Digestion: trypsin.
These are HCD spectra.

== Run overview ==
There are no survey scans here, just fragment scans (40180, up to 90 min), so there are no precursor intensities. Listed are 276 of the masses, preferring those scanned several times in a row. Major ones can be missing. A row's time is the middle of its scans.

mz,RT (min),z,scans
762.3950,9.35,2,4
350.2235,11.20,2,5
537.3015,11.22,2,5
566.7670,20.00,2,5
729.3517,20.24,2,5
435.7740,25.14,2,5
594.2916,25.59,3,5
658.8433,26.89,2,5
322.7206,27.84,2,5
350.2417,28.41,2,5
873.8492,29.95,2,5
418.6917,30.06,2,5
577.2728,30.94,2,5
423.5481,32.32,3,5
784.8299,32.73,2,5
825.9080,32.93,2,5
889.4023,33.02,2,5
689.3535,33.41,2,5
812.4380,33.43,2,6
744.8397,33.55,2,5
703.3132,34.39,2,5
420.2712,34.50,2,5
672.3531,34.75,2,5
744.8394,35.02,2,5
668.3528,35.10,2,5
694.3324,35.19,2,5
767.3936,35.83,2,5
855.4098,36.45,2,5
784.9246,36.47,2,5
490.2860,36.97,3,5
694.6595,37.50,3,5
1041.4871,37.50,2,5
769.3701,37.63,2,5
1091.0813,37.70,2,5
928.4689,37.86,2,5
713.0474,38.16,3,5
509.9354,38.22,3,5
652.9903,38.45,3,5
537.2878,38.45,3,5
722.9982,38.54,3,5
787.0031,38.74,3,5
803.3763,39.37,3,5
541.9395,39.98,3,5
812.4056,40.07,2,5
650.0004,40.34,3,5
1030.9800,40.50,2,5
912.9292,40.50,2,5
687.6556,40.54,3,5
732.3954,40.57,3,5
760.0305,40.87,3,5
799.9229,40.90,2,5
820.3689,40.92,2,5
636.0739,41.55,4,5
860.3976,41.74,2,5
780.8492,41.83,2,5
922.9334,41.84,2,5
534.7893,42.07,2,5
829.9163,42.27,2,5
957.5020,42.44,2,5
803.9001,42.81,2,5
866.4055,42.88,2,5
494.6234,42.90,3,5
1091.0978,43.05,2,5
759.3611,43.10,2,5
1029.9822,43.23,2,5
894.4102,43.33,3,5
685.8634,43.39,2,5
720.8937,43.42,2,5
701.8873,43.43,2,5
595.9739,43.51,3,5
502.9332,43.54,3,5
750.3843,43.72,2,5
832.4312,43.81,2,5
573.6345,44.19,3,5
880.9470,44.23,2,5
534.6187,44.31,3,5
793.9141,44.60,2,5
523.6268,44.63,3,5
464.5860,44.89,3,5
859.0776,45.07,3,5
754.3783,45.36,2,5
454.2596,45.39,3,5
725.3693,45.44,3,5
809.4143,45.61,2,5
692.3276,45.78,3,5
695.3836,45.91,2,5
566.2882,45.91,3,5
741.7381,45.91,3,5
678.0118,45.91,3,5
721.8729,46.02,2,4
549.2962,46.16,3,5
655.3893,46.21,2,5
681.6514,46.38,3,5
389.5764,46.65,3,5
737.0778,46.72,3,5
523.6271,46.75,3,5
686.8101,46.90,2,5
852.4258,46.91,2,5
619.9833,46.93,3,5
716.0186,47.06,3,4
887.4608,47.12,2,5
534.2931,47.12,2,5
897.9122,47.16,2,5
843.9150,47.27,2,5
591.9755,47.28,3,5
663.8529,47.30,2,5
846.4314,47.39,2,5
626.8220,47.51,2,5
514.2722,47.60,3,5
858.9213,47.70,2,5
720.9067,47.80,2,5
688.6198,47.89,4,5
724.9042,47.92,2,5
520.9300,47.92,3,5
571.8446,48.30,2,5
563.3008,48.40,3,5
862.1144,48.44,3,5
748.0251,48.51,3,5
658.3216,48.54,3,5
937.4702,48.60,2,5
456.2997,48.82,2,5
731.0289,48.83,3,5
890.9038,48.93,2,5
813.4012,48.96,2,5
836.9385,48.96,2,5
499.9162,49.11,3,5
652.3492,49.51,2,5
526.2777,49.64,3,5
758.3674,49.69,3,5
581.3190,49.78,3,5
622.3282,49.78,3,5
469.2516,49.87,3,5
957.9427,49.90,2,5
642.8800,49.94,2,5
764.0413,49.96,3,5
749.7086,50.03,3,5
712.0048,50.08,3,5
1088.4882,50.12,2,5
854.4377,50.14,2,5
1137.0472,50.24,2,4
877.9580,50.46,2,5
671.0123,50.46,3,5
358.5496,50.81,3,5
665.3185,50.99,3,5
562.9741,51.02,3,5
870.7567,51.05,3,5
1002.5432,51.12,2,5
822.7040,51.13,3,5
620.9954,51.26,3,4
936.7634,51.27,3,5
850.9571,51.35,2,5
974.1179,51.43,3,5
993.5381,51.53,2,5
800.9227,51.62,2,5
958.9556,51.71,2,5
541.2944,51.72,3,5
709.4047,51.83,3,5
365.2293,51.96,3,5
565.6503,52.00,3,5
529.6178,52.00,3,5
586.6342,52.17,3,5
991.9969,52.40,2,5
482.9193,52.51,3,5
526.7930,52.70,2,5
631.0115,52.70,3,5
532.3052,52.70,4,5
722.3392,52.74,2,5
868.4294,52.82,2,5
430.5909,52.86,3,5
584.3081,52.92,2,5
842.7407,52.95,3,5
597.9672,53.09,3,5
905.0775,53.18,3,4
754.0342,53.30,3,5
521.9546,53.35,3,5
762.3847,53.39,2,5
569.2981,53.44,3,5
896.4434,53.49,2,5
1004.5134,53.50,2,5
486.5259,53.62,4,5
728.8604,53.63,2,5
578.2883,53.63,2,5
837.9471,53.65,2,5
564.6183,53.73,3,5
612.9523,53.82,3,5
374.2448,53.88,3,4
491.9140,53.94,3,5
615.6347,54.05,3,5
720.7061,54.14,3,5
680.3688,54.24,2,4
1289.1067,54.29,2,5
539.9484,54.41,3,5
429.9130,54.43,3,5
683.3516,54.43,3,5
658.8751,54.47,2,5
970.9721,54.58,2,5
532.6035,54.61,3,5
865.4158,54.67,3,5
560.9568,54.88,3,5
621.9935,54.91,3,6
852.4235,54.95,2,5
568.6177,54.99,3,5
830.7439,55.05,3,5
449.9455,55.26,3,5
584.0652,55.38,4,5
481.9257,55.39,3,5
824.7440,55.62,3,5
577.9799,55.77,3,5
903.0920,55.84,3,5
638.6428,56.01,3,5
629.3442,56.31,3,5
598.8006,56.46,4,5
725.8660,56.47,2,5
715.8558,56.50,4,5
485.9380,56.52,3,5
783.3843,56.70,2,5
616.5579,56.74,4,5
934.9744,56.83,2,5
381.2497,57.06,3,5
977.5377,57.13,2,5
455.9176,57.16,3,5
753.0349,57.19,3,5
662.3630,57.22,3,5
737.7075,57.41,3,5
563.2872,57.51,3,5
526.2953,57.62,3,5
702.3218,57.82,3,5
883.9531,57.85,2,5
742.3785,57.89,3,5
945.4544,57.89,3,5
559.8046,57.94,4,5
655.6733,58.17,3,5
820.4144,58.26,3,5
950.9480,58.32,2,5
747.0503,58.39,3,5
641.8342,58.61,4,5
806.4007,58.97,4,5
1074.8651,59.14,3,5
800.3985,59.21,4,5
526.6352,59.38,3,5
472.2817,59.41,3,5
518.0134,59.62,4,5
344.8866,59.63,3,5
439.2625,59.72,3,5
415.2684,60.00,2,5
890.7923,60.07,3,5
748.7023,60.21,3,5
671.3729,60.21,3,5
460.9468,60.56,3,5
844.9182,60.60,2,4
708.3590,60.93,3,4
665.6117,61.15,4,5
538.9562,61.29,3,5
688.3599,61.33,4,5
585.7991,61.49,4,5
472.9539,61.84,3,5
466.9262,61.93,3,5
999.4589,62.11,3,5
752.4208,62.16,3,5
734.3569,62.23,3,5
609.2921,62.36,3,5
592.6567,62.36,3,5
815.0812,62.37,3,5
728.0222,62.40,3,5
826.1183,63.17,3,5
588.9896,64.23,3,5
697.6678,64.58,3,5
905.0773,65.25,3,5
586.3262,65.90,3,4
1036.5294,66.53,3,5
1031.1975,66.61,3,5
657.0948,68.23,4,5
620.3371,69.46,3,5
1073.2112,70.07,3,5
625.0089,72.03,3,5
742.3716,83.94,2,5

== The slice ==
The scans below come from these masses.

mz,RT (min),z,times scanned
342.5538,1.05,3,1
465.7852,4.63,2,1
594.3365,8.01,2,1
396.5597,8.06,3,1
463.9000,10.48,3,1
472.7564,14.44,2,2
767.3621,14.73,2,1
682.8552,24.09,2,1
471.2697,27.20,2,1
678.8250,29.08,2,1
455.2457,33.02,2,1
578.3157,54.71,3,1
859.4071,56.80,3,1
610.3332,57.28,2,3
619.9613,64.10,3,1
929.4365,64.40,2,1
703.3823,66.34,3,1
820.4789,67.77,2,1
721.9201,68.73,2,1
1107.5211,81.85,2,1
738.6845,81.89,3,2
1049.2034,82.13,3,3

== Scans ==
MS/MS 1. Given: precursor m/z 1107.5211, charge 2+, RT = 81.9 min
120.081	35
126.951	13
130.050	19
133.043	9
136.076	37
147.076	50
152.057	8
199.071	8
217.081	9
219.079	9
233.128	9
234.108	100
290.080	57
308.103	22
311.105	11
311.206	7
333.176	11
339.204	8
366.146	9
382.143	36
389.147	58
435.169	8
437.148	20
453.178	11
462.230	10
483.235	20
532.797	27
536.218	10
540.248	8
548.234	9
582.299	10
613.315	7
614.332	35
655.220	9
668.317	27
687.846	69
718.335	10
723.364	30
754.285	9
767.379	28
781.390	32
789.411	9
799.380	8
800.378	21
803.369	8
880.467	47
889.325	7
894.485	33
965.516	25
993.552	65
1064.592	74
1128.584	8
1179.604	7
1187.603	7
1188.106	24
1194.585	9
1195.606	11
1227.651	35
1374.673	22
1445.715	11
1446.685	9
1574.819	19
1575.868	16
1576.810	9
Proposed sequence: VPAAGWGQILAYM[Oxidation]AFC[Carbamidomethyl]EVSQ
Conf.: secure, 98%
Next best: none close
Peak identities: y1 147.076, y2 234.108, y3 333.176, b4 339.204, b6 582.299, b8 767.379, b9 880.467, b10 993.552, b11 1064.592, b12 1227.651, b13 1374.673, b14 1445.715, y1-NH3 130.050, y2-NH3 217.081, a4 311.206, M[Oxidation]A internal 219.079, C[Carbamidomethyl]E internal 290.080, FC[Carbamidomethyl] internal 308.103, YM[Oxidation] internal 311.105, M[Oxidation]AF internal 366.146, AYM[Oxidation] internal 382.143, C[Carbamidomethyl]EV internal 389.147, FC[Carbamidomethyl]E internal 437.148, AYM[Oxidation]A internal 453.178, PAAGW internal 483.235, FC[Carbamidomethyl]EV internal 536.218, immonium F 120.081, immonium C(cam) 133.043, immonium Y 136.076

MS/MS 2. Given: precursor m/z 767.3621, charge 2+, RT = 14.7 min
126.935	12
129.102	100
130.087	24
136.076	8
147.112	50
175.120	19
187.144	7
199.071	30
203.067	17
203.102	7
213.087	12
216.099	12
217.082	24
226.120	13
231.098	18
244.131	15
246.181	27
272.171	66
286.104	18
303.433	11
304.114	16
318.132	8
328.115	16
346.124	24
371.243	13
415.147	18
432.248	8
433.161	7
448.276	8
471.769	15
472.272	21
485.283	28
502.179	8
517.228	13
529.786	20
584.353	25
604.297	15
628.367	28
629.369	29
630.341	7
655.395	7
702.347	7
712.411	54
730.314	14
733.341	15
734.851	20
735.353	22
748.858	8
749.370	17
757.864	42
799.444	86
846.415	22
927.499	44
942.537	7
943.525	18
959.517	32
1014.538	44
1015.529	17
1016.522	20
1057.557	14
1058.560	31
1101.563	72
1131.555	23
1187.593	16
Proposed sequence: SDTESSQSGAVNVPR
Conf.: secure, 99%
Next best: none close
Peak identities: y1 175.120, y2 272.171, y3 371.243, y4 485.283, y5 584.353, y6 655.395, y7 712.411, y8 799.444, y9 927.499, y10 1014.538, y11 1101.563, b2 203.067, b3 304.114, b4 433.161, b3-H2O 286.104, b4-H2O 415.147, b5-H2O 502.179, SGA internal 216.099, TES internal 318.132, DTE-H2O internal 328.115, DTE internal 346.124

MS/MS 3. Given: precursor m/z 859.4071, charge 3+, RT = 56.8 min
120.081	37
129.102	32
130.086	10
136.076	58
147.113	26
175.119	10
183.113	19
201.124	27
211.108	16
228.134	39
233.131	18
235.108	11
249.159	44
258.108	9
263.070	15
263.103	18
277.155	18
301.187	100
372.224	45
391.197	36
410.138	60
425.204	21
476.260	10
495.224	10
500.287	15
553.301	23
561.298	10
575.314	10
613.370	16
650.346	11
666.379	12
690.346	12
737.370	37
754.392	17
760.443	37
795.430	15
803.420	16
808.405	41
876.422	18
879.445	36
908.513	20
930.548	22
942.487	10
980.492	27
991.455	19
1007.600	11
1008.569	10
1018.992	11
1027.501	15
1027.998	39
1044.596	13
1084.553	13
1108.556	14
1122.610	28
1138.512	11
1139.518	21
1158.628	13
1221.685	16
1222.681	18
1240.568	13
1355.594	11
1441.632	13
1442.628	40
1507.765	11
Proposed sequence: FDM[Oxidation]IGDTNDTTQVDVLEIKYDK
Conf.: secure, 99%
Next best: none close
Peak identities: y1 147.113, y3 425.204, y4 553.301, y4²⁺ 277.155, y5 666.379, y6 795.430, y7 908.513, y9 1122.610, y10 1221.685, y18²⁺ 1027.501, b2 263.103, b3 410.138, y1-H2O 129.102, y1-NH3 130.086, y18-NH3²⁺ 1018.992, a2 235.108, immonium F 120.081, immonium Y 136.076, y10 13C 1222.681

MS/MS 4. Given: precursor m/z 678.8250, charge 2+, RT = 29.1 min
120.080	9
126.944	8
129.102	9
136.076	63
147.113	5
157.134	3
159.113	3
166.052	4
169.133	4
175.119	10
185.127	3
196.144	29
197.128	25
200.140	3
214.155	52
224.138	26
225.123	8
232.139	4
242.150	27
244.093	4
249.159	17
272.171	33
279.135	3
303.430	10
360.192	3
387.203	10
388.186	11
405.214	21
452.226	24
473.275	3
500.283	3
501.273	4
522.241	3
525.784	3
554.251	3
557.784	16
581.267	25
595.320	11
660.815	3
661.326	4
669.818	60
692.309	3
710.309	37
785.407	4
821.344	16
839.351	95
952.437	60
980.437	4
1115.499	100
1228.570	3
Proposed sequence: QLYIEEEGYGR
Conf.: secure, 99%
Next best: none close
Peak identities: y1 175.119, y2 232.139, y4 452.226, y5 581.267, y6 710.309, y7 839.351, y8 952.437, y9 1115.499, y10 1228.570, b2 242.150, b3 405.214, y7-H2O 821.344, b2-H2O 224.138, b2-NH3 225.123, b3-H2O 387.203, b3-NH3 388.186, b4-H2O 500.283, b4-NH3 501.273, a2 214.155, parent-H2O²⁺ 669.818, immonium Y 136.076

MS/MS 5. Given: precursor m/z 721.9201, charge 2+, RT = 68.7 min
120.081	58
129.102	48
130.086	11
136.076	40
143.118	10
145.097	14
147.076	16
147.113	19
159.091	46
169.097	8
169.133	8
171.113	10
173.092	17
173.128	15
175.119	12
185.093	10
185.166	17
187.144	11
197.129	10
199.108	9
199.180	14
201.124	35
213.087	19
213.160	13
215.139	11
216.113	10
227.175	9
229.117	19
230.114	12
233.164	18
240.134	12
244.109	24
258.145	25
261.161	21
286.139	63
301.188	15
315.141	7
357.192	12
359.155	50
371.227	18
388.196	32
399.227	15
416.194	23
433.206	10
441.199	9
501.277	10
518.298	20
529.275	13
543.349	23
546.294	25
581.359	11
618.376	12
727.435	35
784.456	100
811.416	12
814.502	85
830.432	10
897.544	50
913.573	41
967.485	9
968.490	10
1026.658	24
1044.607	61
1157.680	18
Proposed sequence: N[Deamidated]GIIFIGPSPSIVK
Conf.: probable, 95%
Next best: none close
Peak identities: y1 147.113, y5 543.349, y7 727.435, y8 784.456, y9 897.544, y10 1044.607, b3 286.139, b4 399.227, b5 546.294, y1-H2O 129.102, y1-NH3 130.086, a3 258.145, a4 371.227, a5 518.298, immonium F 120.081

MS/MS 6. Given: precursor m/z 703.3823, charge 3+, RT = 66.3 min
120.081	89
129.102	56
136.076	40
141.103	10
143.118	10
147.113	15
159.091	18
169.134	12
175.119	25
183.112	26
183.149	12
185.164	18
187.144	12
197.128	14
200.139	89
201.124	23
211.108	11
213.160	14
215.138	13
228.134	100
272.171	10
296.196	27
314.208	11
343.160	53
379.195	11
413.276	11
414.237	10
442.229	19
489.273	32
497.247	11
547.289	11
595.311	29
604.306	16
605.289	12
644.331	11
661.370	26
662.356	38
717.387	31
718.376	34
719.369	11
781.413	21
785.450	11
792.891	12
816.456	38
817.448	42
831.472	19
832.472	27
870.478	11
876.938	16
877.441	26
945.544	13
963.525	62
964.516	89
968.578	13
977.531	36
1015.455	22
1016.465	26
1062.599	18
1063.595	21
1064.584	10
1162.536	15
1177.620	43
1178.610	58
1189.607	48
Proposed sequence: VTLVVYSGVPDPVWSVHPR selected as M+1
Conf.: probable, 90%
Next best: none close
Peak identities: y1 175.119, y2 272.171, y6 781.413, y8 977.531, y8²⁺ 489.273, y10 1189.607, y10²⁺ 595.311, b2 201.124, b3 314.208, b4 413.276, b2-H2O 183.112, b3-H2O 296.196, immonium Y 136.076, immonium W 159.091

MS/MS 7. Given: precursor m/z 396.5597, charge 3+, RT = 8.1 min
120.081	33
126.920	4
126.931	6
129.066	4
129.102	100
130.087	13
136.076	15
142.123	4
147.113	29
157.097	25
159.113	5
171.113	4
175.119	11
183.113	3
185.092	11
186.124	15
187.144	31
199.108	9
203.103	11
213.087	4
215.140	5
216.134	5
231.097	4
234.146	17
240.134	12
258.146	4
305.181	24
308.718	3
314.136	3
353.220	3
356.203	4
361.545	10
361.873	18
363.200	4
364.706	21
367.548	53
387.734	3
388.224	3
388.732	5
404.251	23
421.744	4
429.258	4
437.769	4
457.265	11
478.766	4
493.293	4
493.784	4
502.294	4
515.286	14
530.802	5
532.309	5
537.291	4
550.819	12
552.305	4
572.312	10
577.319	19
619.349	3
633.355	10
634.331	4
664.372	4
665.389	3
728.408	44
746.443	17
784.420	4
Proposed sequence: SPEKLTQVASK
Conf.: secure, 99%
Next best: none close
Peak identities: y1 147.113, y2 234.146, y3 305.181, y4 404.251, y5 532.309, y6 633.355, y7 746.443, y8²⁺ 437.769, y9²⁺ 502.294, y10²⁺ 550.819, y10³⁺ 367.548, b2 185.092, b3 314.136, b7 784.420, y1-H2O 129.102, y1-NH3 130.087, y2-H2O 216.134, y5-NH3 515.286, y5-NH3²⁺ 258.146, y8-NH3²⁺ 429.258, y9-H2O²⁺ 493.293, y9-NH3²⁺ 493.784, a2 157.097

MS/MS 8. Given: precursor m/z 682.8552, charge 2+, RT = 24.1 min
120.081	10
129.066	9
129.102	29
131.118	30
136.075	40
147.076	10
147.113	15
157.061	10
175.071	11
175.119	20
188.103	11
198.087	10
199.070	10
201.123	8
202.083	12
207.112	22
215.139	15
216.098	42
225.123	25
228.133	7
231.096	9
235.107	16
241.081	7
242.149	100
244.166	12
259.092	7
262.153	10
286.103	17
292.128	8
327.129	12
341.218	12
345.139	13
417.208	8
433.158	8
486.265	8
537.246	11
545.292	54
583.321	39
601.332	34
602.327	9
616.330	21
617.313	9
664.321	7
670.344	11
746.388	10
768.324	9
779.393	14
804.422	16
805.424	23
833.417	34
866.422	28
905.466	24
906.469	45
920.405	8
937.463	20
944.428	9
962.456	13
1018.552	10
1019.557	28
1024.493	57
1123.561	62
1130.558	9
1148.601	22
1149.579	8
Proposed sequence: LQVSASYAPTAEK
Conf.: secure, 99%
Next best: none close
Peak identities: y1 147.113, y5 545.292, y6 616.330, y7 779.393, y8 866.422, y9 937.463, y10 1024.493, y11 1123.561, b2 242.149, b3 341.218, y1-H2O 129.102, y12-H2O²⁺ 617.313, b2-NH3 225.123, immonium Y 136.075
Likely co-fragmented peptide: NTELTSQDIVSR/2 at m/z 681.85, with y1 175.119, b2 216.098, y2 262.153, b3 345.139, y7 804.422, y8 905.466, y9 1018.552

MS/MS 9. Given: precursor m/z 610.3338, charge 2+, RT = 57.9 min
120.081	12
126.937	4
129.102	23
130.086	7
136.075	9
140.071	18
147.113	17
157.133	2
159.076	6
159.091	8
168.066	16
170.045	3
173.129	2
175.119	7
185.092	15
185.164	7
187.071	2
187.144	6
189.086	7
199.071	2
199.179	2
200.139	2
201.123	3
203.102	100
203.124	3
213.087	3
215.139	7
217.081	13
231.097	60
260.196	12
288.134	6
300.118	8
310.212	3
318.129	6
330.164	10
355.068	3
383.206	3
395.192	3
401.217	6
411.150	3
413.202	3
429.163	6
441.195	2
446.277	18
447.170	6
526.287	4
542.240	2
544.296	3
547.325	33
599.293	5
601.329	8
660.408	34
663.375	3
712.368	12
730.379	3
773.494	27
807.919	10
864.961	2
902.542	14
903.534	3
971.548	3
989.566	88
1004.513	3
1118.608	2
Proposed sequence: TESEIITWLK
Conf.: secure, 99%
Next best: none close
Peak identities: y1 147.113, y2 260.196, y3 446.277, y4 547.325, y5 660.408, y6 773.494, y7 902.542, y8 989.566, y9 1118.608, b2 231.097, b3 318.129, b4 447.170, y1-H2O 129.102, y1-NH3 130.086, y8-H2O 971.548, b2-H2O 213.087, b3-H2O 300.118, b4-H2O 429.163, b5-H2O 542.240, a2 203.102, parent-H2O²⁺ 601.329, IT-CO internal 187.144, ES-CO internal 189.086, ES-H2O internal 199.071, IT internal 215.139, ES internal 217.081, TW internal 288.134, SEI internal 330.164, ITW-H2O internal 383.206, ITW internal 401.217, immonium W 159.091

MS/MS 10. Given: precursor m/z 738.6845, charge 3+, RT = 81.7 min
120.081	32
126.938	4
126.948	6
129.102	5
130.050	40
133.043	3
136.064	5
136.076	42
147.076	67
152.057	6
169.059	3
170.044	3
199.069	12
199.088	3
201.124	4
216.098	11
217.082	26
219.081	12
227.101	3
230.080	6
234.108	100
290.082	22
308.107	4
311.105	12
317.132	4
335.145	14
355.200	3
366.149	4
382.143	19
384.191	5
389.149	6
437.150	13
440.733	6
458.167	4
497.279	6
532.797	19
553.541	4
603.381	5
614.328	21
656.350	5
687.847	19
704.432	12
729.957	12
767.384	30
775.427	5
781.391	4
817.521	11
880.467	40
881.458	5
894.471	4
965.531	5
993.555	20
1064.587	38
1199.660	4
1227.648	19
Same neutral mass as scan 1, in a different charge state and at about the same time. Recurring here: scan 1's b8, b9, b10, b11, b12, y1 and y2.
Proposed sequence: VPAAGWGQILAYM[Oxidation]AFC[Carbamidomethyl]EVSQ
Conf.: probable, 90%
Next best: none close
Peak identities: y1 147.076, y2 234.108, b8 767.384, b9 880.467, b10 993.555, b11 1064.587, b12 1227.648, y1-NH3 130.050, y2-H2O 216.098, y2-NH3 217.082, a12 1199.660, M[Oxidation]A internal 219.081, C[Carbamidomethyl]E internal 290.082, FC[Carbamidomethyl] internal 308.107, YM[Oxidation] internal 311.105, M[Oxidation]AF internal 366.149, AYM[Oxidation] internal 382.143, C[Carbamidomethyl]EV internal 389.149, FC[Carbamidomethyl]E internal 437.150, immonium F 120.081, immonium C(cam) 133.043, immonium Y 136.076

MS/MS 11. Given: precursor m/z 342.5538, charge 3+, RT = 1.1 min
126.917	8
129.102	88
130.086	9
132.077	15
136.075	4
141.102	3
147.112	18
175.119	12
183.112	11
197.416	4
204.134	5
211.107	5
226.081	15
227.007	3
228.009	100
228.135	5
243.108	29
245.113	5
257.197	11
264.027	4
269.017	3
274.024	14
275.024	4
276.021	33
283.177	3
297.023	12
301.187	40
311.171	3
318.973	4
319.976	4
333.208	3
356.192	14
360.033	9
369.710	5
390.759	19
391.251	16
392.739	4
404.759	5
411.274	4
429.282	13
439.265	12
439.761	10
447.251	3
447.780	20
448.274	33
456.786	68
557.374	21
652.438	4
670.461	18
Proposed sequence: INQIKKPGK
Conf.: secure, 99%
Next best: none close
Peak identities: y1 147.112, y2 204.134, y3 301.187, y4 429.282, y5 557.374, y6 670.461, y8²⁺ 456.786, b2 228.135, b3 356.192, y1-H2O 129.102, y1-NH3 130.086, y3-H2O 283.177, y4-H2O 411.274, y7-NH3²⁺ 391.251, y8-NH3²⁺ 448.274, b2-NH3 211.107

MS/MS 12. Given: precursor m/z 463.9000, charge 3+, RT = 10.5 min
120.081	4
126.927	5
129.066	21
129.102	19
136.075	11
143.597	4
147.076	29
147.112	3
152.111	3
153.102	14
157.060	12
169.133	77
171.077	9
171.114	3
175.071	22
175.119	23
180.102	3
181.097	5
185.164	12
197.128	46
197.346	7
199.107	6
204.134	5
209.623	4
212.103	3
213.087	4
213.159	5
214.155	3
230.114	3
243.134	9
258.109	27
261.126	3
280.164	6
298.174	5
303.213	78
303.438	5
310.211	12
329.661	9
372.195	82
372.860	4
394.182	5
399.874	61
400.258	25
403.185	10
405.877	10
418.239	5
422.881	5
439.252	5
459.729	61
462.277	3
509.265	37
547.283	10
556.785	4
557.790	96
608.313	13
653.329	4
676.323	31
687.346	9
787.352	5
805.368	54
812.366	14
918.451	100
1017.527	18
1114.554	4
Proposed sequence: SSTPVLEEEDKR
Conf.: secure, 99%
Next best: none close
Peak identities: y1 175.119, y2 303.213, y2²⁺ 152.111, y3 418.239, y3²⁺ 209.623, y4 547.283, y5 676.323, y6 805.368, y6²⁺ 403.185, y7 918.451, y7²⁺ 459.729, y8 1017.527, y8²⁺ 509.265, y9²⁺ 557.790, y9³⁺ 372.195, y10²⁺ 608.313, y10³⁺ 405.877, b2 175.071, y2-NH3²⁺ 143.597, y5-H2O²⁺ 329.661, y6-H2O 787.352, y6-H2O²⁺ 394.182, b2-H2O 157.060, b3-H2O 258.109, a2 147.076, PV-CO internal 169.133, TP-CO internal 171.114, TP-H2O internal 181.097, VL-CO internal 185.164, PV internal 197.128, TP internal 199.107, VL internal 213.159, LE internal 243.134, TPV-H2O internal 280.164, TPV internal 298.174, PVL internal 310.211, PVLE internal 439.252

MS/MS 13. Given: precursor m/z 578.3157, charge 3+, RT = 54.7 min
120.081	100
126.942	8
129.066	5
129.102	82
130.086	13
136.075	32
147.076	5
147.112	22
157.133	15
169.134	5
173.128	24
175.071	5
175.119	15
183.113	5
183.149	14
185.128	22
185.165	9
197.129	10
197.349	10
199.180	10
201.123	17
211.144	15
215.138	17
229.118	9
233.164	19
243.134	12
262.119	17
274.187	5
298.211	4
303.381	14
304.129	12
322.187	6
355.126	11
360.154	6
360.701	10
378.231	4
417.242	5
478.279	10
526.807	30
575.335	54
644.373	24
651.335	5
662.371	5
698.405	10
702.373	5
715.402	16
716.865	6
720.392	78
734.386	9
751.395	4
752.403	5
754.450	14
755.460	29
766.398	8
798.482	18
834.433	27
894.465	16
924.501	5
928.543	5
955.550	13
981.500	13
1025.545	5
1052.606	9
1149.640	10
Proposed sequence: KLIDDLM[Oxidation]ATAGGIAAQK selected as M+1
Conf.: probable, 85%
Next best: other (outside chance, 15%)
Peak identities: y1 147.112, y4 417.242, y7 644.373, y8 715.402, b6 698.405, y1-H2O 129.102, y1-NH3 130.086, b3-H2O²⁺ 169.134

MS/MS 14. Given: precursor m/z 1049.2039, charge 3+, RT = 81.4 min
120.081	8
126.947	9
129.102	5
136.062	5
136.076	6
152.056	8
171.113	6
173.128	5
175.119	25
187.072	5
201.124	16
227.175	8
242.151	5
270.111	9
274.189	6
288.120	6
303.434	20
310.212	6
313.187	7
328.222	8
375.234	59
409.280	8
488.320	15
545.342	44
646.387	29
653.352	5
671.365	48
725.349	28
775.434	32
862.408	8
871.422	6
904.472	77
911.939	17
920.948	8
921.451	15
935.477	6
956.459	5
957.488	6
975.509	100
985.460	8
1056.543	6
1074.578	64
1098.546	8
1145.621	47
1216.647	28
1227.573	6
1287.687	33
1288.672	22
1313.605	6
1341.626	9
Proposed sequence: none found

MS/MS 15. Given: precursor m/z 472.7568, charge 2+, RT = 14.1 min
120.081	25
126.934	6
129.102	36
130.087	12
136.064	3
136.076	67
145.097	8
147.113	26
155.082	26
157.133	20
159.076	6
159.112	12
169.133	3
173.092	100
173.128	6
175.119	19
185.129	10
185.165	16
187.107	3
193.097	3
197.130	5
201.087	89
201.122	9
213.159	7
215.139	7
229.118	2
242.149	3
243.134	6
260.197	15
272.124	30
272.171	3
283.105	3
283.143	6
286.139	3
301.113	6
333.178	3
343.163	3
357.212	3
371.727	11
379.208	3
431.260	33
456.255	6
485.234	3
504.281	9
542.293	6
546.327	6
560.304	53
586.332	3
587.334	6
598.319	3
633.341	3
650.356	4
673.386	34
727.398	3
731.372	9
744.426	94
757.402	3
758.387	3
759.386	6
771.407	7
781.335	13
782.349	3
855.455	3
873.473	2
Proposed sequence: AEALEGNLK
Conf.: secure, 99%
Next best: none close
Peak identities: y1 147.113, y2 260.197, y4 431.260, y5 560.304, y6 673.386, y7 744.426, y8 873.473, b2 201.087, b3 272.124, y1-H2O 129.102, y1-NH3 130.087, y3-NH3 357.212, y5-H2O 542.293, y7-NH3 727.398, y8-H2O 855.455, a2 173.092, AL-CO internal 157.133, AL internal 185.129, LE-CO internal 215.139, LE internal 243.134, EGN-H2O internal 283.105, EGN internal 301.113

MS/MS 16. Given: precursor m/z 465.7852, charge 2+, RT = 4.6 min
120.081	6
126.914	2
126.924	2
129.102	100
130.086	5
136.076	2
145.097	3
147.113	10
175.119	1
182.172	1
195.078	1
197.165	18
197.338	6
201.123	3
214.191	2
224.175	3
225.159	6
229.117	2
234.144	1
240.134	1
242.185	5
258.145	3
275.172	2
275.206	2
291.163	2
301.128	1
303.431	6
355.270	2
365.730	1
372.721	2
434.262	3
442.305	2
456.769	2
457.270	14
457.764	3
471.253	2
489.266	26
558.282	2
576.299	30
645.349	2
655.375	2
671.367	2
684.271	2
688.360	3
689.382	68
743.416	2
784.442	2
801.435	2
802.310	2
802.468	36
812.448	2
Proposed sequence: KIISPTGSK
Conf.: secure, 99%
Next best: none close
Peak identities: y1 147.113, y2 234.144, y3 291.163, y5 489.266, y6 576.299, y7 689.382, y8 802.468, b2 242.185, b3 355.270, b4 442.305, b8 784.442, y1-H2O 129.102, y1-NH3 130.086, y5-H2O 471.253, y6-H2O 558.282, y7-H2O 671.367, b2-H2O 224.175, b2-NH3 225.159, a2 214.191, parent-NH3²⁺ 457.270, IS internal 201.123

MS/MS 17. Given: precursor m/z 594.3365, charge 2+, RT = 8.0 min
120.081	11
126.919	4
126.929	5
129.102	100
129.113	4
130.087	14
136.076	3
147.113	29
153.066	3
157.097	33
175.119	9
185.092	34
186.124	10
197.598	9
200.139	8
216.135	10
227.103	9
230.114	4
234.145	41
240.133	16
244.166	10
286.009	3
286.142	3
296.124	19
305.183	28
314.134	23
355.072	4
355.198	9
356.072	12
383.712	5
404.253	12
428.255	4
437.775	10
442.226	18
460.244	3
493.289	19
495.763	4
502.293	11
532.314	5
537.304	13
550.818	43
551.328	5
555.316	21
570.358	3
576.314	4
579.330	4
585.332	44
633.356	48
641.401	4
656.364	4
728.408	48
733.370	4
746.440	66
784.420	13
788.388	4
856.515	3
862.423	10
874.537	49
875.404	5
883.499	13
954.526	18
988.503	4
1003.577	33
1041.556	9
Same neutral mass as scan 7, at another charge and at about the same time. Recurring here: scan 7's y3, y4, y5, y6, y7, y8²⁺, y9²⁺ and y10²⁺.
Proposed sequence: SPEKLTQVASK
Conf.: secure, 99%
Next best: none close
Peak identities: y1 147.113, y2 234.145, y3 305.183, y4 404.253, y5 532.314, y6 633.356, y7 746.440, y8 874.537, y8²⁺ 437.775, y9 1003.577, y9²⁺ 502.293, y10²⁺ 550.818, b2 185.092, b3 314.134, b4 442.226, b5 555.316, b6 656.364, b7 784.420, b9 954.526, b10 1041.556, y1-H2O 129.102, y1-NH3 130.087, y2-H2O 216.135, y9-H2O²⁺ 493.289, b3-H2O 296.124, b5-H2O 537.304, b7-H2O²⁺ 383.712, a2 157.097, a3 286.142, parent-H2O²⁺ 585.332, PE internal 227.103, TQ internal 230.114, PEK internal 355.198

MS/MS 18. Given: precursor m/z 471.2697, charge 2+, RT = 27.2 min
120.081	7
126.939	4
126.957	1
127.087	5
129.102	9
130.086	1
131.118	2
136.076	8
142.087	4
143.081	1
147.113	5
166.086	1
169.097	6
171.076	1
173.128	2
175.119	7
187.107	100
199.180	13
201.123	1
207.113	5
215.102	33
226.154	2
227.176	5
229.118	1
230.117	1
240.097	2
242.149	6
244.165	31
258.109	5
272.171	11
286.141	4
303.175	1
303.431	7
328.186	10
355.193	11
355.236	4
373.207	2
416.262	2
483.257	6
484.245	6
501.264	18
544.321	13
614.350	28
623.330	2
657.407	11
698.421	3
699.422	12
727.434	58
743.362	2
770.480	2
Proposed sequence: DVLIQEPK
Conf.: secure, 99%
Next best: none close
Peak identities: y1 147.113, y2 244.165, y3 373.207, y4 501.264, y5 614.350, y6 727.434, b2 215.102, b3 328.186, y1-H2O 129.102, y1-NH3 130.086, y2-H2O 226.154, y3-H2O 355.193, y4-H2O 483.257, y4-NH3 484.245, a2 187.107, LI-CO internal 199.180, LI internal 227.176, QE-H2O internal 240.097, IQ internal 242.149, QE internal 258.109, LIQ internal 355.236

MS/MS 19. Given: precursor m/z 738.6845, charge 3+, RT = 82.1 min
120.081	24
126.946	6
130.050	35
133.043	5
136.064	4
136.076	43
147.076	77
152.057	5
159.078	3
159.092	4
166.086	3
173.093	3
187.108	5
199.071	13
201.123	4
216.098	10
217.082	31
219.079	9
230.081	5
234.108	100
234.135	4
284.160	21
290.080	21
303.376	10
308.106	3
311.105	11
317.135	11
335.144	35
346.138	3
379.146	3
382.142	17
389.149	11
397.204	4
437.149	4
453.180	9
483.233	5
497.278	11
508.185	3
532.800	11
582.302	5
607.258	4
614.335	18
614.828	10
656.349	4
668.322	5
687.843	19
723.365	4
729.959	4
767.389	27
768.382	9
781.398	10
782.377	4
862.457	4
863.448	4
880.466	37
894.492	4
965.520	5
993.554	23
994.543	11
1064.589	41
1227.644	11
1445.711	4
Same precursor as scan 10 and at about the same time. The peaks in common include scan 10's b8, b9, b10, b11, b12, y1 and y2.
Proposed sequence: VPAAGWGQILAYM[Oxidation]AFC[Carbamidomethyl]EVSQ
Conf.: probable, 90%
Next best: none close
Peak identities: y1 147.076, y2 234.108, b6 582.302, b8 767.389, b9 880.466, b10 993.554, b11 1064.589, b12 1227.644, b14 1445.711, y1-NH3 130.050, y2-H2O 216.098, y2-NH3 217.082, b9-H2O 862.457, b9-NH3 863.448, VS internal 187.108, M[Oxidation]A internal 219.079, C[Carbamidomethyl]E internal 290.080, FC[Carbamidomethyl] internal 308.106, YM[Oxidation] internal 311.105, AFC[Carbamidomethyl] internal 379.146, AYM[Oxidation] internal 382.142, C[Carbamidomethyl]EV internal 389.149, FC[Carbamidomethyl]E internal 437.149, AYM[Oxidation]A internal 453.180, PAAGW internal 483.233, AFC[Carbamidomethyl]E internal 508.185, immonium F 120.081, immonium C(cam) 133.043, immonium Y 136.076, immonium W 159.092

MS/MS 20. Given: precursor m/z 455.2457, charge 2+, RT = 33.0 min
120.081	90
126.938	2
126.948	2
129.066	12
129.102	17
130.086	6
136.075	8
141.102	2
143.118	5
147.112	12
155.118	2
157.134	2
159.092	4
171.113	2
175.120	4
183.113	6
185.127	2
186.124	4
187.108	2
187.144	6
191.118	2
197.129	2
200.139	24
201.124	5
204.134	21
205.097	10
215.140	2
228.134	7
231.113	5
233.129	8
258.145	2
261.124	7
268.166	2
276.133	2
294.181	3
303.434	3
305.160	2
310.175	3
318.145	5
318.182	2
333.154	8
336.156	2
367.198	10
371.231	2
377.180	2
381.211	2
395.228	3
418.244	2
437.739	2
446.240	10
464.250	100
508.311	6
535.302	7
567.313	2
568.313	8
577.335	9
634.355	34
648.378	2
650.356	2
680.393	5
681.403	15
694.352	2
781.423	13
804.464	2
Proposed sequence: none found

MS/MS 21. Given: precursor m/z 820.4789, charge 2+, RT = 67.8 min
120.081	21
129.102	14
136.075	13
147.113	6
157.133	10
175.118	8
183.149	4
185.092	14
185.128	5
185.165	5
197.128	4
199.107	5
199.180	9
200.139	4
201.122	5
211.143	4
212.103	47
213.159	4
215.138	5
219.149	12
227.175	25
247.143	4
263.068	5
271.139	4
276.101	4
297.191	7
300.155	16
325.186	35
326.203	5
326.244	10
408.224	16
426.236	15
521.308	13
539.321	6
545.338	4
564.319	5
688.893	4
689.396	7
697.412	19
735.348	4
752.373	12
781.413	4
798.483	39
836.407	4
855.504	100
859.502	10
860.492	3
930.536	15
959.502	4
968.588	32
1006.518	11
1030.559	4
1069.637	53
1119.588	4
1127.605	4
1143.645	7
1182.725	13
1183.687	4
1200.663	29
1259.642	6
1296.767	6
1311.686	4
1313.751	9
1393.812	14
Proposed sequence: FVPNITIGPGVVSALR
Conf.: secure, 99%
Next best: none close
Peak identities: y1 175.118, y5 545.338, y8 798.483, y9 855.504, y10 968.588, y11 1069.637, y12 1182.725, y13 1296.767, y14 1393.812, y14²⁺ 697.412, b2 247.143, y14-NH3²⁺ 688.893, a2 219.149, AL-CO internal 157.133, AL internal 185.128, VP internal 197.128, PN internal 212.103, IT internal 215.138, PNI internal 325.186, PNIT internal 426.236, PNITI internal 539.321, immonium F 120.081

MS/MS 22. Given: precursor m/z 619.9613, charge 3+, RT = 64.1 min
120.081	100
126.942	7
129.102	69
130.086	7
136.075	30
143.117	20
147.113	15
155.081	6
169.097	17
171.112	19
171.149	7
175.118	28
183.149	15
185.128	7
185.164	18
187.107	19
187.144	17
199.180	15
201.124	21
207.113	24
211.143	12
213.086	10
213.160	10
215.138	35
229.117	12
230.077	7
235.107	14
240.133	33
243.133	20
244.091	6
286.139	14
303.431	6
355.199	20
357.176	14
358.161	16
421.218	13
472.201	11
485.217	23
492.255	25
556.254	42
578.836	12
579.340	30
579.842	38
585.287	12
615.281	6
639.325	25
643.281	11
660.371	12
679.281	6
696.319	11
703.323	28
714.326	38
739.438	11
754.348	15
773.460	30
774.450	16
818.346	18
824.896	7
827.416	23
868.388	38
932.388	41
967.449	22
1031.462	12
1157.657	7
Proposed sequence: LEDLGDAIVNDFAYM[Oxidation]R
Conf.: secure, 99%
Next best: none close
Peak identities: y1 175.118, y3 485.217, y4 556.254, y5 703.323, y6 818.346, y7 932.388, y8 1031.462, b2 243.133, b3 358.161, b6 643.281, b7 714.326, b8 827.416, y3-CH4SO 421.218, y4-CH4SO 492.255, y5-CH4SO 639.325, y6-CH4SO 754.348, y7-CH4SO 868.388, b7-H2O 696.319, a2 215.138, GDA internal 244.091, DLG internal 286.139, LGDA internal 357.176, immonium F 120.081, immonium Y 136.075

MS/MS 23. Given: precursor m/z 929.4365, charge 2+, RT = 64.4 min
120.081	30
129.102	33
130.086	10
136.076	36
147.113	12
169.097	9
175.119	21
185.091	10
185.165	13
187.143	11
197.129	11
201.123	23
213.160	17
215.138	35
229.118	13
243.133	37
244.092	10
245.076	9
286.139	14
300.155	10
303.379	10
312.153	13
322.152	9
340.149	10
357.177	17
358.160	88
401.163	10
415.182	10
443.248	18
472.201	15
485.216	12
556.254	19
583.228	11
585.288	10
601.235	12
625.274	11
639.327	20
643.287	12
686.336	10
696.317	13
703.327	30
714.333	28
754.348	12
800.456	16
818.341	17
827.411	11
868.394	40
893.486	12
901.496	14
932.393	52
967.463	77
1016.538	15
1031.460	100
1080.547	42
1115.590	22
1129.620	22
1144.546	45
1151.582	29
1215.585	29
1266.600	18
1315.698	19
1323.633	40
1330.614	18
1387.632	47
The same neutral mass as scan 22, in a different charge state and at about the same time. Recurring here: scan 22's b8, y1, y3, y4, y5, y6, y7 and y8.
Proposed sequence: LEDLGDAIVNDFAYM[Oxidation]R
Conf.: secure, 99%
Next best: none close
Peak identities: y1 175.119, y2 322.152, y3 485.216, y4 556.254, y5 703.327, y6 818.341, y7 932.393, y8 1031.460, y9 1144.546, y10 1215.585, y11 1330.614, y12 1387.632, b2 243.133, b3 358.160, b6 643.287, b7 714.333, b8 827.411, y5-CH4SO 639.327, y6-CH4SO 754.348, y7-CH4SO 868.394, y8-CH4SO 967.463, y9-CH4SO 1080.547, y10-CH4SO 1151.582, y12-CH4SO 1323.633, b3-H2O 340.149, b6-H2O 625.274, b7-H2O 696.317, a2 215.138, a7 686.336, IV-CO internal 185.165, DL-CO internal 201.123, IV internal 213.160, DL internal 229.118, GDA internal 244.092, ED internal 245.076, DLG internal 286.139, DAI internal 300.155, LGDA internal 357.177, EDLG internal 415.182, immonium F 120.081, immonium Y 136.076

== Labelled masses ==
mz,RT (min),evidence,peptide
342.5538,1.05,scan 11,INQIKKPGK
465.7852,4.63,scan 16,KIISPTGSK
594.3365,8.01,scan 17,SPEKLTQVASK
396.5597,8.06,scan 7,SPEKLTQVASK
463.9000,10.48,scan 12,SSTPVLEEEDKR
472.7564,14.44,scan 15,AEALEGNLK
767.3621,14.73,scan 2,SDTESSQSGAVNVPR
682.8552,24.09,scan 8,LQVSASYAPTAEK
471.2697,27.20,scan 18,DVLIQEPK
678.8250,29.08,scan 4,QLYIEEEGYGR
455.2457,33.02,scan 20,unassigned
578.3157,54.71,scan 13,KLIDDLM[Oxidation]ATAGGIAAQK selected as M+1
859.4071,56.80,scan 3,FDM[Oxidation]IGDTNDTTQVDVLEIKYDK
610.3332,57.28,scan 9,TESEIITWLK
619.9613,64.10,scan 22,LEDLGDAIVNDFAYM[Oxidation]R
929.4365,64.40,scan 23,LEDLGDAIVNDFAYM[Oxidation]R
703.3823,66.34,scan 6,VTLVVYSGVPDPVWSVHPR selected as M+1
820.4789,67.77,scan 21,FVPNITIGPGVVSALR
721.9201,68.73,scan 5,N[Deamidated]GIIFIGPSPSIVK
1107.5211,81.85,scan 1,VPAAGWGQILAYM[Oxidation]AFC[Carbamidomethyl]EVSQ
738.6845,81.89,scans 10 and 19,VPAAGWGQILAYM[Oxidation]AFC[Carbamidomethyl]EVSQ
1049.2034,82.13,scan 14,unassigned